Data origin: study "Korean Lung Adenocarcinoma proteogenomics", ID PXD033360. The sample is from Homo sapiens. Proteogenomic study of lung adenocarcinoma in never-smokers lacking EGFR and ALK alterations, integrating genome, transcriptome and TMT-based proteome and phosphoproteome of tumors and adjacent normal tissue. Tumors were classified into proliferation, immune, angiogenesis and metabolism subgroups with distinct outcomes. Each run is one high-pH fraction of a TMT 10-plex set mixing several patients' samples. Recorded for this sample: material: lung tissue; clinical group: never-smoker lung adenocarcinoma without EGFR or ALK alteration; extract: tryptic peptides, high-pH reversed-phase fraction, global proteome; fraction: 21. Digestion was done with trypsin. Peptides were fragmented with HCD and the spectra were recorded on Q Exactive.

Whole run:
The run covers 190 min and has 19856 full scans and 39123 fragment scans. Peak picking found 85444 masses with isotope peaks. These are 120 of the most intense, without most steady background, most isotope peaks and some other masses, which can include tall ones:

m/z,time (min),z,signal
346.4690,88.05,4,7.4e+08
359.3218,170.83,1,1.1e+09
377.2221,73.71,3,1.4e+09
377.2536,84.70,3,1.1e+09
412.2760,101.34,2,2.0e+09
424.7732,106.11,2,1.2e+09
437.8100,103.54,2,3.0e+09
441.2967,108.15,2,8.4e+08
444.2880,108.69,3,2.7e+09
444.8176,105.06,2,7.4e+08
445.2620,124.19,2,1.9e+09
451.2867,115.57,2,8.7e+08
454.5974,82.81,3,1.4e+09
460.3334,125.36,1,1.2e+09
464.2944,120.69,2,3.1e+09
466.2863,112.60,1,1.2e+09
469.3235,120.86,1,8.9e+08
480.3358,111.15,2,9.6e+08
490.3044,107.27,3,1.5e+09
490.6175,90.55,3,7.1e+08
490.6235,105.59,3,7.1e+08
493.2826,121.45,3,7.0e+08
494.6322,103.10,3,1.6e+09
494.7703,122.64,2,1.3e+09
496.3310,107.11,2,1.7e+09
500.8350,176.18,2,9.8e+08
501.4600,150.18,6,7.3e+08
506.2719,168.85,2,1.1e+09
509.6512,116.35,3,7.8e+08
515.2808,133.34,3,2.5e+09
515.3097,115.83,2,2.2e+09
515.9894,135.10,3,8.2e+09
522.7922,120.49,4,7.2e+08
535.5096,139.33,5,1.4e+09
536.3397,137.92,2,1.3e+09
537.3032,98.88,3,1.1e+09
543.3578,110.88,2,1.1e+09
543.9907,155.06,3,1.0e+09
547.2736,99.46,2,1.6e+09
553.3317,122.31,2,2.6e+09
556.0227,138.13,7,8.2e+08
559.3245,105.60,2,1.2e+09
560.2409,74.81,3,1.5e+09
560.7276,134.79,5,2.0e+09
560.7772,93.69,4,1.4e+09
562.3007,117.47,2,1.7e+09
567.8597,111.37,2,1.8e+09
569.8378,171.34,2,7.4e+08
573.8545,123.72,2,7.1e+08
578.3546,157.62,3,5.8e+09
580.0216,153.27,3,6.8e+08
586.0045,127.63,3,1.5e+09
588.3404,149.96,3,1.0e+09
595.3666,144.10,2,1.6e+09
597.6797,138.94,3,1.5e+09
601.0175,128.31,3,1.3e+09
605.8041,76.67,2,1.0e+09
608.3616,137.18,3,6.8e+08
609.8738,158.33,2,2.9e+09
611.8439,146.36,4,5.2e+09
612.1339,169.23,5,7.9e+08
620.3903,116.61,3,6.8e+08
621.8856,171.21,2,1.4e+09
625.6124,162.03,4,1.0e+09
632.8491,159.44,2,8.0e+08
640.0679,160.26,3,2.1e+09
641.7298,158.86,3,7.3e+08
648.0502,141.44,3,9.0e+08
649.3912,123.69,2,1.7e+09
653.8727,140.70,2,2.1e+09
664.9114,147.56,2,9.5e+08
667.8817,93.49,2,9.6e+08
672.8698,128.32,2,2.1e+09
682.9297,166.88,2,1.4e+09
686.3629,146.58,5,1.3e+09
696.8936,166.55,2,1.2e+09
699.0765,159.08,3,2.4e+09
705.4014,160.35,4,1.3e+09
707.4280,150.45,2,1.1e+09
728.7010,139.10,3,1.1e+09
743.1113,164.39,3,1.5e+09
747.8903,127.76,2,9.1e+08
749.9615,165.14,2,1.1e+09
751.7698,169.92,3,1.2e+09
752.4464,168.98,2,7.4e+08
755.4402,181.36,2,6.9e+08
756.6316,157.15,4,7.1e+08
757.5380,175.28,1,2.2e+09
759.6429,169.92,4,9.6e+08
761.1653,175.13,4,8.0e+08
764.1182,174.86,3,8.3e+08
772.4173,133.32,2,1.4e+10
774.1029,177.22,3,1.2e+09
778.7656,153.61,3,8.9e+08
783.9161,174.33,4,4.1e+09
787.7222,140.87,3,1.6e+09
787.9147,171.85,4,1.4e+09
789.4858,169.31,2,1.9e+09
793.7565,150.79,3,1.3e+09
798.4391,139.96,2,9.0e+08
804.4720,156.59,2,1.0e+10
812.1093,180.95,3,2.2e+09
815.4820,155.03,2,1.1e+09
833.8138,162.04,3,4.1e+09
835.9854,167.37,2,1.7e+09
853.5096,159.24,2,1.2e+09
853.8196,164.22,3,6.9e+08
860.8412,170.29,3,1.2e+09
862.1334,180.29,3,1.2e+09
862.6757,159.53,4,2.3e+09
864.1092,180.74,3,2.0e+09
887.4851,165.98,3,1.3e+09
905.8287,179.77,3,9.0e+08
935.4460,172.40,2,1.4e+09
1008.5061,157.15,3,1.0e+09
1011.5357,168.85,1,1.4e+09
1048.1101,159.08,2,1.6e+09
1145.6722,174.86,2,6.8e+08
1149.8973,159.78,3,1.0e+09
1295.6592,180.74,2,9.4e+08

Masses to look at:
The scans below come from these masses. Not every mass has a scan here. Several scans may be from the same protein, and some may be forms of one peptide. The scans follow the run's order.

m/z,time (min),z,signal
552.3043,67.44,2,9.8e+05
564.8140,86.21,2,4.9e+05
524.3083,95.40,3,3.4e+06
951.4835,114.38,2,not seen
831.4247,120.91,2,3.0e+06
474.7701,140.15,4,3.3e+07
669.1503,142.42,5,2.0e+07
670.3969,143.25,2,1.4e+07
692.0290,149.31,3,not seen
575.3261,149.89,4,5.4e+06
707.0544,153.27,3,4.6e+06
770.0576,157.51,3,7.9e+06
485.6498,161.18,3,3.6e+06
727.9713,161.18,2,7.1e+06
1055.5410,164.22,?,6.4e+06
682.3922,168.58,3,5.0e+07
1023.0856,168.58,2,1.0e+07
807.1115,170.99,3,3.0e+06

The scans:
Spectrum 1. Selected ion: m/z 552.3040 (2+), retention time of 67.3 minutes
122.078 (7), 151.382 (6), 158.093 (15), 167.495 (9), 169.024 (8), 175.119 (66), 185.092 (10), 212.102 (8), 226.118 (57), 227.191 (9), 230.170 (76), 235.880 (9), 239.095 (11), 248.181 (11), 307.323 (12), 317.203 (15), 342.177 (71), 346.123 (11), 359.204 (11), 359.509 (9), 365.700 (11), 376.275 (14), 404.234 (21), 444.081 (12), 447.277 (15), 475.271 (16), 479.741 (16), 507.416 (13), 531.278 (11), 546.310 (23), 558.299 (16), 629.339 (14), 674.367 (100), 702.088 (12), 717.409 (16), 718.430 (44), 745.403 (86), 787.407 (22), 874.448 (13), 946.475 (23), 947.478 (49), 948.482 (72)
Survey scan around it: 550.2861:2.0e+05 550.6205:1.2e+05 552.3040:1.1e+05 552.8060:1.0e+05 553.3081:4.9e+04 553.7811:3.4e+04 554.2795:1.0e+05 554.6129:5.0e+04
Marked peaks:
158.093 y1-17
175.119 y1
185.092 internal PS
226.118 internal GAP
230.170 intact tag
317.203 b1
342.177 y3-17
359.204 y3
404.234 b2
447.277 a3
475.271 b3
546.310 b4
558.299 y6
629.339 y7
674.367 b6
717.409 a7
745.403 b7
787.407 y9
Peptide call: [TMT6plex]-SSAAAGAPSR
Certainty: 99%
Protein: Latent-transforming growth factor beta-binding protein 1 (LTBP1, Q14766)

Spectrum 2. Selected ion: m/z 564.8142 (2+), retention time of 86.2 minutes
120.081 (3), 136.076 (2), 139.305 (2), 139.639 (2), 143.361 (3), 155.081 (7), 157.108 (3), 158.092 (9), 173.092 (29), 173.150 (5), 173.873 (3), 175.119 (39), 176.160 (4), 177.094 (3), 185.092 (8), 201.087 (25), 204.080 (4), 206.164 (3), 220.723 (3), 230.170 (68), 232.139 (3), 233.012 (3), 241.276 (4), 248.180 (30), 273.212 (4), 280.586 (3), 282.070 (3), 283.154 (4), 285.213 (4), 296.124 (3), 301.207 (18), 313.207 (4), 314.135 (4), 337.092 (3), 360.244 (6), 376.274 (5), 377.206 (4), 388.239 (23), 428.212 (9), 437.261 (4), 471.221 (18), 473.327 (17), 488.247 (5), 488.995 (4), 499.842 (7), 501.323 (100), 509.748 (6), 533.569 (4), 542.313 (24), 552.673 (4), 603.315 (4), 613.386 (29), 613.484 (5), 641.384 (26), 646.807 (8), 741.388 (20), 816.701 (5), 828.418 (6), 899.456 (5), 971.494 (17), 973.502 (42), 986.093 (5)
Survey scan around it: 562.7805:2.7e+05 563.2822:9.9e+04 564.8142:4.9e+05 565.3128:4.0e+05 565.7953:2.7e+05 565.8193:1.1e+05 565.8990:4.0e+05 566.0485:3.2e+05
Marked peaks:
157.108 y1-18
158.092 y1-17
175.119 y1
230.170 intact tag
273.212 a1
296.124 internal PSE-18
301.207 b1
314.135 internal PSE
360.244 a2
388.239 b2
471.221 y4-17
488.247 y4
542.313 b4
613.386 a5
641.384 b5
741.388 y7
828.418 y8
Peptide call: [TMT6plex]-ASPGVPSER
Certainty: 95%
Protein: Latent-transforming growth factor beta-binding protein 1 (LTBP1, Q14766)

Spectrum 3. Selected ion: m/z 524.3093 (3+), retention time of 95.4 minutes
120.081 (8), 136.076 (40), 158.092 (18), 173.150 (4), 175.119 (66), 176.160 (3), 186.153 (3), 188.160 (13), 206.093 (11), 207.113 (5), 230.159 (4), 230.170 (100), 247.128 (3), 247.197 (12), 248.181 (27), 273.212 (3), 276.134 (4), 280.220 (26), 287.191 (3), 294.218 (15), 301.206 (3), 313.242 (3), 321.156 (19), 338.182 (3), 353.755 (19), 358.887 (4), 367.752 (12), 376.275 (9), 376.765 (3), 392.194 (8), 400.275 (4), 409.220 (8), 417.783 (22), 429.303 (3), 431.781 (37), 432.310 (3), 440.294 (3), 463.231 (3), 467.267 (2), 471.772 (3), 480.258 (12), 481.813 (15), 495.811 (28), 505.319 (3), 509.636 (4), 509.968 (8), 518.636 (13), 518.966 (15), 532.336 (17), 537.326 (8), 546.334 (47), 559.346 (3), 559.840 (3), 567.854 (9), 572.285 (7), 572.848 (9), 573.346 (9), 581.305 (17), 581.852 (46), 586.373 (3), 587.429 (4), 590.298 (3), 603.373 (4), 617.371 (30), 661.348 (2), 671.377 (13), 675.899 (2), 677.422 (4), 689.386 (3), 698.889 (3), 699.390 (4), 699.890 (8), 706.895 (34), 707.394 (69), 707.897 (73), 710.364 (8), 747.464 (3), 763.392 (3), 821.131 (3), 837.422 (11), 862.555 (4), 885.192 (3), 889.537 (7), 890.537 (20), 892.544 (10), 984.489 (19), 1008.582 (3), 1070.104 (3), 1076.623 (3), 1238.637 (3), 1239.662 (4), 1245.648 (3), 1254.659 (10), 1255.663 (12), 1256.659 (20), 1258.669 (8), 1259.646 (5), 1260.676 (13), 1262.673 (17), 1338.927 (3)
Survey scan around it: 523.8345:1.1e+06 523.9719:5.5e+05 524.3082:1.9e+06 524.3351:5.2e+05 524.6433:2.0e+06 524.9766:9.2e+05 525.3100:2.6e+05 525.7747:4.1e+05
Marked peaks:
120.081 imm F
136.076 imm Y
158.092 y1-17
175.119 y1
230.170 intact tag
294.218 b1^2+
321.156 y2-17
338.182 y2
367.752 b2^2+
392.194 y3-17
409.220 y3
431.781 b3^2+
463.231 y4-17
480.258 y4
495.811 b4^2+
518.636 precursor-17^3+
518.966 precursor-17^3+ M+1
537.326 b5-18^2+
546.334 b5^2+
572.848 b6-18^2+
573.346 b6-18^2+ M+1
581.305 y5
581.852 b6^2+
587.429 b1
617.371 b7^2+
837.422 y7
862.555 b3
984.489 y8
Peptide call: [TMT6plex]-K[TMT6plex]FQQTAAYR
Certainty: 99%
Protein: Leucine zipper transcription factor-like protein 1 (LZTFL1, Q9NQ48)

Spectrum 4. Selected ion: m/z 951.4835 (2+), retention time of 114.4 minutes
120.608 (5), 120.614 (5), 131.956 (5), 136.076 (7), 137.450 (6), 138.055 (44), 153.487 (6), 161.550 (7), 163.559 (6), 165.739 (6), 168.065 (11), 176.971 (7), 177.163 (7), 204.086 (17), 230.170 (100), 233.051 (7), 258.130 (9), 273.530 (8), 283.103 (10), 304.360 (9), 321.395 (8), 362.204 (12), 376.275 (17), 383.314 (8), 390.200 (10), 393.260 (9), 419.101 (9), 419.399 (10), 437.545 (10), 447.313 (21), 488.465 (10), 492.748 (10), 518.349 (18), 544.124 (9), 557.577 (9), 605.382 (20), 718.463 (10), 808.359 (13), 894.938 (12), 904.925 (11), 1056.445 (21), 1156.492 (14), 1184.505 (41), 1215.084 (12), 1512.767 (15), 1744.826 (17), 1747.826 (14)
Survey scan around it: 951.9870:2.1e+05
Marked peaks:
136.076 imm Y
230.170 intact tag
362.204 a1
376.275 y1
390.200 b1
447.313 y2
518.349 y3
605.382 y4
718.463 y5
1056.445 b7
1184.505 b8
1512.767 y12
Peptide call: [TMT6plex]-C[Carbamidomethyl]TC[Carbamidomethyl]GQGYQLSAAK[TMT6plex]
Certainty: 99%
Protein: Latent-transforming growth factor beta-binding protein 1 (LTBP1, Q14766)

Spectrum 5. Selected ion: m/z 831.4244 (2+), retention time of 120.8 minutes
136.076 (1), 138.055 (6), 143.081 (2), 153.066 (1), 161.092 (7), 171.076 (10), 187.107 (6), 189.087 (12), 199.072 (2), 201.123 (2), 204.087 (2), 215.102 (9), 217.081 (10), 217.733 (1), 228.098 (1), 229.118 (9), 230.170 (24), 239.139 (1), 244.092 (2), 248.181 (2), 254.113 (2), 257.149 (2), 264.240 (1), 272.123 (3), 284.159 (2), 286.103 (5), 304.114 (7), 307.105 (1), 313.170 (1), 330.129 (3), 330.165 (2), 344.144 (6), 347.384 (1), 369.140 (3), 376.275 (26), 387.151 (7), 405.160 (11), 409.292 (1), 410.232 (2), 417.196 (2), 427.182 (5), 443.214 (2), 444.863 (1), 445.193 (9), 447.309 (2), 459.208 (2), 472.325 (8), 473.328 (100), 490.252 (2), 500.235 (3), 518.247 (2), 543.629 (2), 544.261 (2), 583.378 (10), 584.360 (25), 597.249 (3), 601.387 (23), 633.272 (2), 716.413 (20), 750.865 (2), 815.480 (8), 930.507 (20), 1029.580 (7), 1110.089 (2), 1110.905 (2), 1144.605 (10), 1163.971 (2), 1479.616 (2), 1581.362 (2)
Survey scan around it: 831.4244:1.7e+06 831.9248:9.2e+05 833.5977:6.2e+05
Marked peaks:
161.092 a2
171.076 b2-18
187.107 internal DV-28
189.087 b2
199.072 internal TD-18
201.123 internal DL-28
215.102 internal DV
217.081 internal TD
229.118 internal DL
230.170 intact tag
244.092 internal DQ
272.123 b3-18
286.103 internal STD-18
304.114 internal STD
330.129 internal DVD
330.165 internal TDL
344.144 internal DLD
376.275 y1
387.151 b4-18
405.160 b4
417.196 internal STDL
443.214 internal DLDV
445.193 internal TDLD
473.328 y2
490.252 a5
500.235 b5-18
518.247 b5
583.378 y3-18
584.360 y3-17
601.387 y3
633.272 b6
716.413 y4
815.480 y5
930.507 y6
1029.580 y7
1144.605 y8
Peptide call: TSTDLDVDVDQPK[TMT6plex]
Certainty: 98%
Protein: Latent-transforming growth factor beta-binding protein 1 (LTBP1, Q14766)

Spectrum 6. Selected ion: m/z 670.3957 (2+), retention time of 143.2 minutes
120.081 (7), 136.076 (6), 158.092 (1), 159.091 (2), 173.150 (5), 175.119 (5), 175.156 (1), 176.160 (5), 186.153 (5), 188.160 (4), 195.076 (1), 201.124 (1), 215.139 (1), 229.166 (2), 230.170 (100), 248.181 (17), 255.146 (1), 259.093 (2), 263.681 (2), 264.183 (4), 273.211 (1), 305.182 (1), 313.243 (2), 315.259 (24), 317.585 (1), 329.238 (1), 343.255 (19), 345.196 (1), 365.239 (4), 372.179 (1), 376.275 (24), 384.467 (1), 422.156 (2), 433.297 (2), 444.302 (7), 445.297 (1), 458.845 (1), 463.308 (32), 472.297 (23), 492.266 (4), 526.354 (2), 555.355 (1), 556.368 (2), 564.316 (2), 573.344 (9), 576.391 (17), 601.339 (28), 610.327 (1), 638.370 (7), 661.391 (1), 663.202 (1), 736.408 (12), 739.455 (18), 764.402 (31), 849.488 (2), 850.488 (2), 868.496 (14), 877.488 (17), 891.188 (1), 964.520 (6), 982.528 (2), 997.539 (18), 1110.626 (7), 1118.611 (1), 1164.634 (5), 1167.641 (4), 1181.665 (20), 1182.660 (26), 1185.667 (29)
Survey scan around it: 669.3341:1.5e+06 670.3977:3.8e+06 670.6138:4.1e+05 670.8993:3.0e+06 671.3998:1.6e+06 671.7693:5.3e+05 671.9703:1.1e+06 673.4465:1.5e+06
Marked peaks:
136.076 imm Y
201.124 internal IS
230.170 intact tag
259.093 internal EE
315.259 a1
343.255 b1
376.275 y1
422.156 internal EEY
444.302 a2
445.297 y2-18
463.308 y2
472.297 b2
573.344 a3
576.391 y3
601.339 b3
661.391 precursor-18^2+
736.408 a4
739.455 y4
764.402 b4
849.488 a5
850.488 y5-18
868.496 y5
877.488 b5
964.520 b6
997.539 y6
Peptide call: [TMT6plex]-IEEYISK[TMT6plex]
Certainty: 80%
Other candidates: [TMT6plex]-LEEYISK[TMT6plex] [15%]
Protein: U4/U6 small nuclear ribonucleoprotein Prp31 (PRPF31, Q8WWY3) (or a close relative)

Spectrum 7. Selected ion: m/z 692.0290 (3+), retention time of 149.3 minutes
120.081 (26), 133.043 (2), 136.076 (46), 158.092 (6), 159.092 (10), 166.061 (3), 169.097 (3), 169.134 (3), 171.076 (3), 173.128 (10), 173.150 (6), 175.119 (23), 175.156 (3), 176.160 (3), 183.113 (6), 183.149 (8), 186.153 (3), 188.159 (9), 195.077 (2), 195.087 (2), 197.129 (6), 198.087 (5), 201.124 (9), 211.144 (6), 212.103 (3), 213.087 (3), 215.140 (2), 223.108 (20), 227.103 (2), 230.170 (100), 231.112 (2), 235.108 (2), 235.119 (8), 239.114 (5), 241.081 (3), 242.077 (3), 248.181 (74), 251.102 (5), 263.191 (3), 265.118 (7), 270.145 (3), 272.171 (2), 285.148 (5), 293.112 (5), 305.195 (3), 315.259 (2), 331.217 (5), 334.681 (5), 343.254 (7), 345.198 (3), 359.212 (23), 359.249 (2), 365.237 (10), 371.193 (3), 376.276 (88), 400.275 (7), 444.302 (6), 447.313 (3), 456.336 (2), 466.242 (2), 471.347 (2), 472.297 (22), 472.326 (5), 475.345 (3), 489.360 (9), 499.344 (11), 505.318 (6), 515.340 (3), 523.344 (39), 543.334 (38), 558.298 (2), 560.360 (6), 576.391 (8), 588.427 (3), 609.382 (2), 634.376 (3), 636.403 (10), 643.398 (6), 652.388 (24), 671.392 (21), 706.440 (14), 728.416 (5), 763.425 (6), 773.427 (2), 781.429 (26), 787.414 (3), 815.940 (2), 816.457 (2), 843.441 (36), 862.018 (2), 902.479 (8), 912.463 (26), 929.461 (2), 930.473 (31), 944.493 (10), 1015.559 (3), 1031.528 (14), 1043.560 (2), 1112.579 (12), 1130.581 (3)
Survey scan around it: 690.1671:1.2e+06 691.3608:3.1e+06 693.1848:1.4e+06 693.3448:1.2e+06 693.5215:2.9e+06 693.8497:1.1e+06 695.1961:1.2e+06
Marked peaks:
120.081 imm F
136.076 imm Y
173.128 internal SI-28
183.113 internal SI-18
201.124 internal SI
223.108 internal SY-28
230.170 intact tag
251.102 internal SY
265.118 internal YE-28
293.112 internal YE
331.217 a1
359.212 b1
359.249 y1-17
376.276 y1
444.302 a2
472.297 b2
515.340 a3
523.344 y2
543.334 b3
634.376 y3-18
643.398 a4
652.388 y3
671.392 b4
728.416 b5
763.425 y4-18
781.429 y4
843.441 b6
902.479 a7
912.463 b7-18
930.473 b7
944.493 y5
1015.559 a8
1031.528 y6
1043.560 b8
1112.579 b9-18
1130.581 b9
Peptide call: [TMT6plex]-EIAQGDSISYEEFK[TMT6plex]
Certainty: 99%
Protein: Lysophosphatidylcholine acyltransferase 2 (LPCAT2, Q7L5N7)

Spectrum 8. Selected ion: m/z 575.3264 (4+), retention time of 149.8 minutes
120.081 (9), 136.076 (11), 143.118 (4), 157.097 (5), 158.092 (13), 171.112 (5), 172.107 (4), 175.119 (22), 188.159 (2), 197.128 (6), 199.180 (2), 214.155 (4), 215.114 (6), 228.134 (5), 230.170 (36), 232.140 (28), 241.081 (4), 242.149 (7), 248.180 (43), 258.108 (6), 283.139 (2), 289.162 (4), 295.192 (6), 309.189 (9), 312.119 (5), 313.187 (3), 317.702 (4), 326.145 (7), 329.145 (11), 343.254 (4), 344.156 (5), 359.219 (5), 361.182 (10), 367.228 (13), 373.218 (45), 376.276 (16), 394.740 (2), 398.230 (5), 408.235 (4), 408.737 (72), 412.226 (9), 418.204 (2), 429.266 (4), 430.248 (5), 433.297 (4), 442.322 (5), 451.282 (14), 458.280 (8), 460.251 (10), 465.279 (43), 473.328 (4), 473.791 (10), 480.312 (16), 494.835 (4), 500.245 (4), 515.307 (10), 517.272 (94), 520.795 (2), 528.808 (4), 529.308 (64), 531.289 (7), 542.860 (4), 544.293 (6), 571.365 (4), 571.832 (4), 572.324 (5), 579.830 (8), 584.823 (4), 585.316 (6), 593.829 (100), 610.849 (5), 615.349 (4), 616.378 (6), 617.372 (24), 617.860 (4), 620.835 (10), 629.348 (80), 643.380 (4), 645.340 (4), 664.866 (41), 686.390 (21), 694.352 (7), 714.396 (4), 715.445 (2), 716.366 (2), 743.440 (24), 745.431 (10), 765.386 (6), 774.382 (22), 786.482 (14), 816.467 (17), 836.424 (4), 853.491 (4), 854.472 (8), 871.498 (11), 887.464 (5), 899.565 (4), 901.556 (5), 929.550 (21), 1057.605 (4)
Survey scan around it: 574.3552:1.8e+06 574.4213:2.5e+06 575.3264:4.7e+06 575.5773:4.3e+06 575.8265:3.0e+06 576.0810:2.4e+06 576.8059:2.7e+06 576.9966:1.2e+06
Marked peaks:
143.118 internal AV-28
157.097 internal GV
158.092 y1-17
171.112 internal AV
175.119 y1
214.155 internal LQ-28
215.114 y2-17
228.134 internal VQ
230.170 intact tag
232.140 y2
242.149 internal LQ
258.108 internal QE
309.189 b3^2+
313.187 internal QAL
329.145 internal QEA
344.156 y3-17
361.182 y3
367.228 b1
373.218 b4^2+
408.737 b5^2+
460.251 y4
465.279 b6^2+
480.312 b2
500.245 y5-17
517.272 y5
520.795 b7-17^2+
529.308 b7^2+
584.823 b8-18^2+
585.316 b8-17^2+
593.829 b8^2+
617.372 b3
620.835 b9-17^2+
629.348 b9^2+
664.866 b10^2+
714.396 b11^2+
743.440 y7
745.431 b4
816.467 b5
853.491 y8-18
854.472 y8-17
871.498 y8
901.556 a6
929.550 b6
1057.605 b7
Peptide call: [TMT6plex]-HIHQALQEAAVQLLGVEGR
Certainty: 99%
Protein: Phenylalanine--tRNA ligase, mitochondrial (FARS2, O95363)

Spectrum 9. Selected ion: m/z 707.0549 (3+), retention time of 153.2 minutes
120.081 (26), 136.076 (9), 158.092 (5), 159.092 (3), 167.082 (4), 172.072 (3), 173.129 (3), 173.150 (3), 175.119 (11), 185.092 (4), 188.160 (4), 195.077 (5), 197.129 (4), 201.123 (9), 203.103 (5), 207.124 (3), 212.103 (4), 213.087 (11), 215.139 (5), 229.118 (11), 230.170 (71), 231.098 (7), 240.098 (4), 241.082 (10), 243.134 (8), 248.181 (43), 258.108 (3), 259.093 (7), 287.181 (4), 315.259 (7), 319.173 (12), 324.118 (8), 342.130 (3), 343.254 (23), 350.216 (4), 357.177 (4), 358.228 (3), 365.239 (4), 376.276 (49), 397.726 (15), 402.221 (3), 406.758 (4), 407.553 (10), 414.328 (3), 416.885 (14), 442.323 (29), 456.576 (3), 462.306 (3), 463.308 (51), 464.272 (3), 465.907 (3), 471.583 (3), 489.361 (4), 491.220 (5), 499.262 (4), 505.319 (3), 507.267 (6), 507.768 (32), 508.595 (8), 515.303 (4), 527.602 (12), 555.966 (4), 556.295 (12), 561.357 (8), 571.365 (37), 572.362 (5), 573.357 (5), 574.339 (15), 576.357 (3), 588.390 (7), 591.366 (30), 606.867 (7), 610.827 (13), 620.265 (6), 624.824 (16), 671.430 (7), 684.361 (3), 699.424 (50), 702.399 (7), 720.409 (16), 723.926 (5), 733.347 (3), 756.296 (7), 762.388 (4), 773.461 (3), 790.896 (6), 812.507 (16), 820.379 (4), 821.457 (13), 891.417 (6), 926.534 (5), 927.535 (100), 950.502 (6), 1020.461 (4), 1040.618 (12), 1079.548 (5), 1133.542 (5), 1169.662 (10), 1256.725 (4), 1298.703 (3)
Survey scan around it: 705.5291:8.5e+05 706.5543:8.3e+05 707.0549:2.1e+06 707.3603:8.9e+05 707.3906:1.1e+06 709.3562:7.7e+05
Marked peaks:
201.123 internal VE-28
203.103 internal ET-28
213.087 internal ET-18
215.139 internal IE-28
229.118 internal VE
230.170 intact tag
231.098 internal ET
240.098 internal EQ-18
241.082 internal EE-18
243.134 internal IE
258.108 internal EQ
259.093 internal EE
287.181 y3-18^2+
315.259 a1
343.254 b1
357.177 internal VEQ
376.276 y1
414.328 a2
442.323 b2
463.308 y2
571.365 b3
573.357 y3-18
574.339 y3-17
591.366 y3
671.430 a4
699.424 b4
702.399 y4-18
720.409 y4
812.507 b5
821.457 y5
927.535 b6
950.502 y6
1040.618 b7
1079.548 y7
1169.662 b8
1298.703 b9
Peptide call: [TMT6plex]-LVEQLDIEETEQSK[TMT6plex]
Certainty: 99%
Protein: Small ribosomal subunit protein mS27 (MRPS27, Q92552)

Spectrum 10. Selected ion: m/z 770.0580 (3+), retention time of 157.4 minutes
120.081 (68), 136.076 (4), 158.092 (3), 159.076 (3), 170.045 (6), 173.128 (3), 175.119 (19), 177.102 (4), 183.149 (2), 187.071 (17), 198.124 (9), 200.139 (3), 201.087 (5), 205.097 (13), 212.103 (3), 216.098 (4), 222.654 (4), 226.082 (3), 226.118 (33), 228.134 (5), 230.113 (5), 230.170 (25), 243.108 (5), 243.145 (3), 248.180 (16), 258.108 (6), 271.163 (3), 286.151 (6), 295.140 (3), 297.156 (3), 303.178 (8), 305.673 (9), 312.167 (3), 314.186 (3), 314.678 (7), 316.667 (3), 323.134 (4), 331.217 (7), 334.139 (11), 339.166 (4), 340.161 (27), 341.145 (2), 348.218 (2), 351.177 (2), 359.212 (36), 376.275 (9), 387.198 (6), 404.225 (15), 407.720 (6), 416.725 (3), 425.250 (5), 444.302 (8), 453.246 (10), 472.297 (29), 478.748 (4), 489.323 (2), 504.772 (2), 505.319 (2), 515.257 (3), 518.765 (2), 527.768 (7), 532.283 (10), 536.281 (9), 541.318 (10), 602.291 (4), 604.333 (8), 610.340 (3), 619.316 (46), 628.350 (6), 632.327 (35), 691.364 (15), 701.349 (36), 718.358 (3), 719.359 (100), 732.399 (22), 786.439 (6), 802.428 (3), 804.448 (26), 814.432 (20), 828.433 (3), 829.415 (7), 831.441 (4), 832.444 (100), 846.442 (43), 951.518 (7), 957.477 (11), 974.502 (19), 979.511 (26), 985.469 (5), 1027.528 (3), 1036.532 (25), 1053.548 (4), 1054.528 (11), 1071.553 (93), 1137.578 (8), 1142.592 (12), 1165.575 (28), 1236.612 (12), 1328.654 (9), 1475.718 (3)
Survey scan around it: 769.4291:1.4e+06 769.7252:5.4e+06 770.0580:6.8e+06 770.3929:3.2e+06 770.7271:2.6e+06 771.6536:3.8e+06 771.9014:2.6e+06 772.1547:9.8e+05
Marked peaks: no assignments
Peptide call: no confident match

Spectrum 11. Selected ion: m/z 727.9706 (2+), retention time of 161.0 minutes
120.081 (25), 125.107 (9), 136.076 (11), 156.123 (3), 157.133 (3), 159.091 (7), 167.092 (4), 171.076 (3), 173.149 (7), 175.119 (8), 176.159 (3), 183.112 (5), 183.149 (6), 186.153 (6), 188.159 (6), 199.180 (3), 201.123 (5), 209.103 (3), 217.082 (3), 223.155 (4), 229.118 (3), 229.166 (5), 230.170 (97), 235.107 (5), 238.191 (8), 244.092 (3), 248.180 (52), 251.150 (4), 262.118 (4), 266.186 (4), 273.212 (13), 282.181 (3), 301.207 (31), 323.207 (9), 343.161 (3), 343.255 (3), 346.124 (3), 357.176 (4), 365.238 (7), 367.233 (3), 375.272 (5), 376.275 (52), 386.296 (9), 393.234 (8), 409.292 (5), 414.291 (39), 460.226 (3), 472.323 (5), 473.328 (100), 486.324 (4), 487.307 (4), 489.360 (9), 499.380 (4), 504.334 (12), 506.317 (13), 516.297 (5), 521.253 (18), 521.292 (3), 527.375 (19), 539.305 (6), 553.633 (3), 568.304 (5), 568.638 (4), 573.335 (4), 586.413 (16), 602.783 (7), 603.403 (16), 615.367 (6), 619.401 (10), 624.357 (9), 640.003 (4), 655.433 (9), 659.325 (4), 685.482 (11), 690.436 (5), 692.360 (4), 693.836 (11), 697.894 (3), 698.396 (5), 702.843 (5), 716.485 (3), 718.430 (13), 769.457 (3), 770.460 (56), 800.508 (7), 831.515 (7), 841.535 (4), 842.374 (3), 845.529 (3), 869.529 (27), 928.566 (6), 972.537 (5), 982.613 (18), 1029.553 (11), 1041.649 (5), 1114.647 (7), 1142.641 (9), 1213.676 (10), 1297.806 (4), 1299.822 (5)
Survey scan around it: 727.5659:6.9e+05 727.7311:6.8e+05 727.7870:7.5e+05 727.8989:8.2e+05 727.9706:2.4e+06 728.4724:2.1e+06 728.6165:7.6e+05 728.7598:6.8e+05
Marked peaks:
230.170 intact tag
273.212 a1
301.207 b1
343.161 internal QDV
357.176 internal LQD
376.275 y1
386.296 a2
414.291 b2
473.328 y2
499.380 a3
527.375 b3
586.413 y3
655.433 b4
685.482 y4
770.460 b5
800.508 y5
841.535 a6
869.529 b6
928.566 y6
982.613 b7
1041.649 y7
Peptide call: [TMT6plex]-ALLQDVLPK[TMT6plex]
Certainty: 99%
Protein: Carbohydrate sulfotransferase 14 (CHST14, Q8NCH0)

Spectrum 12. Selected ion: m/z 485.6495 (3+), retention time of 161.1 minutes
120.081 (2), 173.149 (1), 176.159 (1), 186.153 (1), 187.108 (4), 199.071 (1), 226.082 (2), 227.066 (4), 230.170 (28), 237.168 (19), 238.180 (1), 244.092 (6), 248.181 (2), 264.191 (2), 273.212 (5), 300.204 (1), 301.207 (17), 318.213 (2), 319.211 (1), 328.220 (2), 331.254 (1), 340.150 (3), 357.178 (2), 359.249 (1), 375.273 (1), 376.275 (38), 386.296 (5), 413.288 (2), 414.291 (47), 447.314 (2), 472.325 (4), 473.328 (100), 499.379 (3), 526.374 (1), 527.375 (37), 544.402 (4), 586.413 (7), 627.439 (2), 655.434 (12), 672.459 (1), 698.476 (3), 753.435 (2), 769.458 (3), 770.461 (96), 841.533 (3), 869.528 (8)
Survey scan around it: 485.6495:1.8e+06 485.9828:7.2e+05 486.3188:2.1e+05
The same neutral mass as scan 11, at another charge and at about the same time. Shared peaks include scan 11's b2, b3, b4, b5, b6, y1, y2 and y3.
Marked peaks:
230.170 intact tag
237.168 y2^2+
244.092 internal QD
273.212 a1
301.207 b1
357.178 internal LQD
359.249 y1-17
376.275 y1
386.296 a2
414.291 b2
473.328 y2
499.379 a3
527.375 b3
586.413 y3
627.439 a4
655.434 b4
753.435 b5-17
770.461 b5
841.533 a6
869.528 b6
Peptide call: [TMT6plex]-ALLQDVLPK[TMT6plex]
Certainty: 99%
Protein: Carbohydrate sulfotransferase 14 (CHST14, Q8NCH0)

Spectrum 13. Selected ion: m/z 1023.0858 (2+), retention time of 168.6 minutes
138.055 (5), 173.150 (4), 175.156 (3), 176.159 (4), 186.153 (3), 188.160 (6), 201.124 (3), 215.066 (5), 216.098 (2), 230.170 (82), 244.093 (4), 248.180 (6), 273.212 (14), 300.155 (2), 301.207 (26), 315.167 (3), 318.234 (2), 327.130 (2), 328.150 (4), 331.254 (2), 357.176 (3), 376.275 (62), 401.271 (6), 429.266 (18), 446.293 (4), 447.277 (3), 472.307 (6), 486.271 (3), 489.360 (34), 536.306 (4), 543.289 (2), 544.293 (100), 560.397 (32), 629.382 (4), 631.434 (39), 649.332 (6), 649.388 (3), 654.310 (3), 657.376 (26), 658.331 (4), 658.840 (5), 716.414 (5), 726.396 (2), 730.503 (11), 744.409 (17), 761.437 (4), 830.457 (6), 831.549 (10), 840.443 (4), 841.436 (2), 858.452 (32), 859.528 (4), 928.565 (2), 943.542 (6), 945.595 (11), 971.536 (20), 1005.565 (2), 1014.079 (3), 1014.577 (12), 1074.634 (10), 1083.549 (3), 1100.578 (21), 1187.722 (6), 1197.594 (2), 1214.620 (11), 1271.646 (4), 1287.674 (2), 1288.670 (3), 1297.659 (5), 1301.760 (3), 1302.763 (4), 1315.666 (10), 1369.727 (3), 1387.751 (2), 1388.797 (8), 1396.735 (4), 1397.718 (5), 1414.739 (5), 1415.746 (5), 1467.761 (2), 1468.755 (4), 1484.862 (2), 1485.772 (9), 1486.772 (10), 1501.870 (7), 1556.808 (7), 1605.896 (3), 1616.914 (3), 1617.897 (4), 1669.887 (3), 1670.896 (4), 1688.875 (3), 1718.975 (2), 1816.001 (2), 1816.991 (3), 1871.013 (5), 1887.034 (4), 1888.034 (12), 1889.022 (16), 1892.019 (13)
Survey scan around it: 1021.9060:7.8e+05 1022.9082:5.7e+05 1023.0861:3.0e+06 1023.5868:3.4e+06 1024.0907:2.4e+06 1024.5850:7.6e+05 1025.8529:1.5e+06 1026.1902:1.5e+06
Marked peaks:
201.124 internal LS
216.098 internal NT
230.170 intact tag
244.093 internal QD
273.212 a1
301.207 b1
315.167 internal LSN
357.176 internal QDL
376.275 y1
401.271 a2
429.266 b2
489.360 y2
544.293 b3
560.397 y3
629.382 a4
631.434 y4
657.376 b4
716.414 a5
726.396 b5-18
730.503 y5
744.409 b5
830.457 a6
831.549 y6
840.443 b6-18
858.452 b6
928.565 y7-17
943.542 a7
945.595 y7
971.536 b7
1014.079 precursor-18^2+
1014.577 precursor-17^2+
1074.634 y8
1083.549 b8-17
1100.578 b8
1187.722 y9
1197.594 b9-17
1214.620 b9
1287.674 a10
1288.670 a10 M+1
1297.659 b10-18
1301.760 y10
1302.763 y10 M+1
1315.666 b10
1388.797 y11
1396.735 b11-18
1397.718 b11-17
1414.739 b11
1415.746 b11 M+1
1467.761 b12-18
1468.755 b12-17
1484.862 y12-17
1485.772 b12
1486.772 b12 M+1
1501.870 y12
1556.808 b13
1616.914 y13
1669.887 b14
1670.896 b14 M+1
Peptide call: [TMT6plex]-AQDLSNLENTVAALK[TMT6plex]
Certainty: 99%
Protein: Leucine zipper transcription factor-like protein 1 (LZTFL1, Q9NQ48)

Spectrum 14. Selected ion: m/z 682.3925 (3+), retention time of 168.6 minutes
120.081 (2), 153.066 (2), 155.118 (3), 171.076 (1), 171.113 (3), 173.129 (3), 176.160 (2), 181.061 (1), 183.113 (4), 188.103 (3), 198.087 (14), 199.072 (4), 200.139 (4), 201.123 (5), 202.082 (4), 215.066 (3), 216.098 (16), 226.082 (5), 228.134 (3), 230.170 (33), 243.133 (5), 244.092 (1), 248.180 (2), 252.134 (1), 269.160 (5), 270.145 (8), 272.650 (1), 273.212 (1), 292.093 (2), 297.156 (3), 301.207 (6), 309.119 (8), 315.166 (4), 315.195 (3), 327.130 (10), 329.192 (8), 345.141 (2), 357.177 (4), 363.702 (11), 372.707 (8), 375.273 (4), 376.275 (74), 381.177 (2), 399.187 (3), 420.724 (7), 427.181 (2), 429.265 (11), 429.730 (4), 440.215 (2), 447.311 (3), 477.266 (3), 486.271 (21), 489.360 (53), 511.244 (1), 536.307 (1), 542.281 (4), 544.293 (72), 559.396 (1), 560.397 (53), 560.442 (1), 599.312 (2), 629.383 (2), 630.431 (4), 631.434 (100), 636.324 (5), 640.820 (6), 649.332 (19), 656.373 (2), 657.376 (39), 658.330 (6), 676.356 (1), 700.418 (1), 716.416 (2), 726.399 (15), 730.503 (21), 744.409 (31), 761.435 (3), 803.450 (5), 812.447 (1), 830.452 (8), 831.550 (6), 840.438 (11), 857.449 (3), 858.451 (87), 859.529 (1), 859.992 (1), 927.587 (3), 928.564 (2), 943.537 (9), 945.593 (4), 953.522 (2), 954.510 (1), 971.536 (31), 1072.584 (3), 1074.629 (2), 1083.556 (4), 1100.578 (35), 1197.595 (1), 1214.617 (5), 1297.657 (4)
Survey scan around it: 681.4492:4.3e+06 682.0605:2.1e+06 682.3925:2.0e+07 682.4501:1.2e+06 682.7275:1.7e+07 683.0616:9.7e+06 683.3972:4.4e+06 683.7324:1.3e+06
The same neutral mass as scan 13, in a different charge state and at about the same time. Recurring here: that scan's y1, y2, y3, y4, y5, y6, y7 and y8.
Marked peaks:
171.113 internal VA
173.129 internal LS-28
183.113 internal LS-18
188.103 internal NT-28
198.087 internal NT-18
200.139 internal NL-28
201.123 internal LS
202.082 internal SN
216.098 internal NT
228.134 internal NL
230.170 intact tag
243.133 internal LE
244.092 internal QD
273.212 a1
297.156 internal LSN-18
301.207 b1
315.166 internal LSN
327.130 internal ENT-18
345.141 internal ENT
357.177 internal QDL
376.275 y1
429.265 b2
489.360 y2
544.293 b3
560.397 y3
629.383 a4
631.434 y4
657.376 b4
716.416 a5
726.399 b5-18
730.503 y5
744.409 b5
830.452 a6
831.550 y6
840.438 b6-18
858.451 b6
927.587 y7-18
928.564 y7-17
943.537 a7
945.593 y7
953.522 b7-18
954.510 b7-17
971.536 b7
1072.584 a8
1074.629 y8
1083.556 b8-17
1100.578 b8
1197.595 b9-17
1214.617 b9
1297.657 b10-18
Peptide call: [TMT6plex]-AQDLSNLENTVAALK[TMT6plex]
Certainty: 99%
Protein: Leucine zipper transcription factor-like protein 1 (LZTFL1, Q9NQ48)

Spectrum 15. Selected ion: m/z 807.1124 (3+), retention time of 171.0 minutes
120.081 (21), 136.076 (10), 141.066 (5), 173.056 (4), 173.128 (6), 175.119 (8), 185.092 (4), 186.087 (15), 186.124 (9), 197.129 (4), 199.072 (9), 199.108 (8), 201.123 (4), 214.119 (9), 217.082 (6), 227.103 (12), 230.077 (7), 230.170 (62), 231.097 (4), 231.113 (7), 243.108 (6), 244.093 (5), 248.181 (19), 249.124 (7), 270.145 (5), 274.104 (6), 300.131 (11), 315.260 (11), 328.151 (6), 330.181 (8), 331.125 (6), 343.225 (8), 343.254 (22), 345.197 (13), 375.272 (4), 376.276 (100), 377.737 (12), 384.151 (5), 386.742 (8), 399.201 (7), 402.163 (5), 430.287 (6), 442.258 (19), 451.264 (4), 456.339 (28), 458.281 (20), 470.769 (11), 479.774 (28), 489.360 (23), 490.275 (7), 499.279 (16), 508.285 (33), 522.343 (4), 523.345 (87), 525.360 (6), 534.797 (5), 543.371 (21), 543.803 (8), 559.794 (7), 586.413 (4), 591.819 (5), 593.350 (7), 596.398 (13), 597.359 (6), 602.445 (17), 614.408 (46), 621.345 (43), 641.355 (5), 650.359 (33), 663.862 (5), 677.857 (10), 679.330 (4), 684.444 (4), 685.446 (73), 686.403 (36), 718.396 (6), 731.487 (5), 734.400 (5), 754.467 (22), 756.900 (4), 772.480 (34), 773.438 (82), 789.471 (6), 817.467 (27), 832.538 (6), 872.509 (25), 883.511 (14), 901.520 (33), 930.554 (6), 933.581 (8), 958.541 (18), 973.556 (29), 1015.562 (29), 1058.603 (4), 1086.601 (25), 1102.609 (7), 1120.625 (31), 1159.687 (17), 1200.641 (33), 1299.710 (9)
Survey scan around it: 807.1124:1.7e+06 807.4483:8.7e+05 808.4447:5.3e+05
Marked peaks:
120.081 imm F
136.076 imm Y
173.128 internal IS-28
186.087 internal AN
186.124 internal NV-28
199.072 internal SE-18
201.123 internal IS
214.119 internal NV
217.082 internal SE
230.170 intact tag
231.113 internal FT-18
243.108 internal GAN
244.093 internal EGG
249.124 internal FT
274.104 internal SEG
300.131 internal GGAN
315.260 a1
331.125 internal SEGG
343.254 b1
376.276 y1
456.339 b2
523.345 y2
525.360 b3-18
543.371 b3
586.413 a4
596.398 b4-18
614.408 b4
685.446 b5
686.403 y3
754.467 b6-18
772.480 b6
773.438 y4
872.509 y5
883.511 b7-18
901.520 b7
958.541 b8
973.556 y6
1015.562 b9
1058.603 a10
1086.601 b10
1102.609 y7-18
1120.625 y7
1200.641 b11
1299.710 b12
Peptide call: [TMT6plex]-IISAASEGGANVFTVSYFK[TMT6plex]
Certainty: 99%
Protein: Aspartate--tRNA ligase, cytoplasmic (DARS1, P14868)

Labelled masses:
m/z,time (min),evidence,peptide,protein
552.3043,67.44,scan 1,[TMT6plex]-SSAAAGAPSR,LTBP1
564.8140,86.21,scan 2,[TMT6plex]-ASPGVPSER,LTBP1
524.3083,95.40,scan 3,[TMT6plex]-K[TMT6plex]FQQTAAYR,LZTFL1
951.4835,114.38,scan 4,[TMT6plex]-C[Carbamidomethyl]TC[Carbamidomethyl]GQGYQLSAAK[TMT6plex],LTBP1
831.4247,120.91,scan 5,TSTDLDVDVDQPK[TMT6plex],LTBP1
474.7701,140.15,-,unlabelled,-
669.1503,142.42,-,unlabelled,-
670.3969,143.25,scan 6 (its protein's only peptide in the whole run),[TMT6plex]-IEEYISK[TMT6plex] (I or L uncertain),PRPF31 (or a close relative) (rests on one peptide)
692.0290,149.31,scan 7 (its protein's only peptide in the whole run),[TMT6plex]-EIAQGDSISYEEFK[TMT6plex],LPCAT2 (rests on one peptide)
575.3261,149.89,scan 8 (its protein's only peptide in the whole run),[TMT6plex]-HIHQALQEAAVQLLGVEGR,FARS2 (rests on one peptide)
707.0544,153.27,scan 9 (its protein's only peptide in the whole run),[TMT6plex]-LVEQLDIEETEQSK[TMT6plex],MRPS27 (rests on one peptide)
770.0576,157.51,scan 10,unlabelled,-
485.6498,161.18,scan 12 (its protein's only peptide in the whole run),[TMT6plex]-ALLQDVLPK[TMT6plex],CHST14 (rests on one peptide)
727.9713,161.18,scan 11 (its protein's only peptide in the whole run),[TMT6plex]-ALLQDVLPK[TMT6plex],CHST14 (rests on one peptide)
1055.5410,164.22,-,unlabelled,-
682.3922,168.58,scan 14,[TMT6plex]-AQDLSNLENTVAALK[TMT6plex],LZTFL1
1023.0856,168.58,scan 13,[TMT6plex]-AQDLSNLENTVAALK[TMT6plex],LZTFL1
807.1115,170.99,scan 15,[TMT6plex]-IISAASEGGANVFTVSYFK[TMT6plex],DARS1

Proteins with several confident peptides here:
- Scans 1, 2, 4 and 5: 4 peptides of Latent-transforming growth factor beta-binding protein 1 (LTBP1, Q14766). These scans cover residues 65-83, 1103-1115 and 1331-1343 of its 1721 residues.
- Scans 3, 13 and 14: 2 peptides of Leucine zipper transcription factor-like protein 1 (LZTFL1, Q9NQ48). These scans cover residues 205-219 and 264-272 of its 299 residues.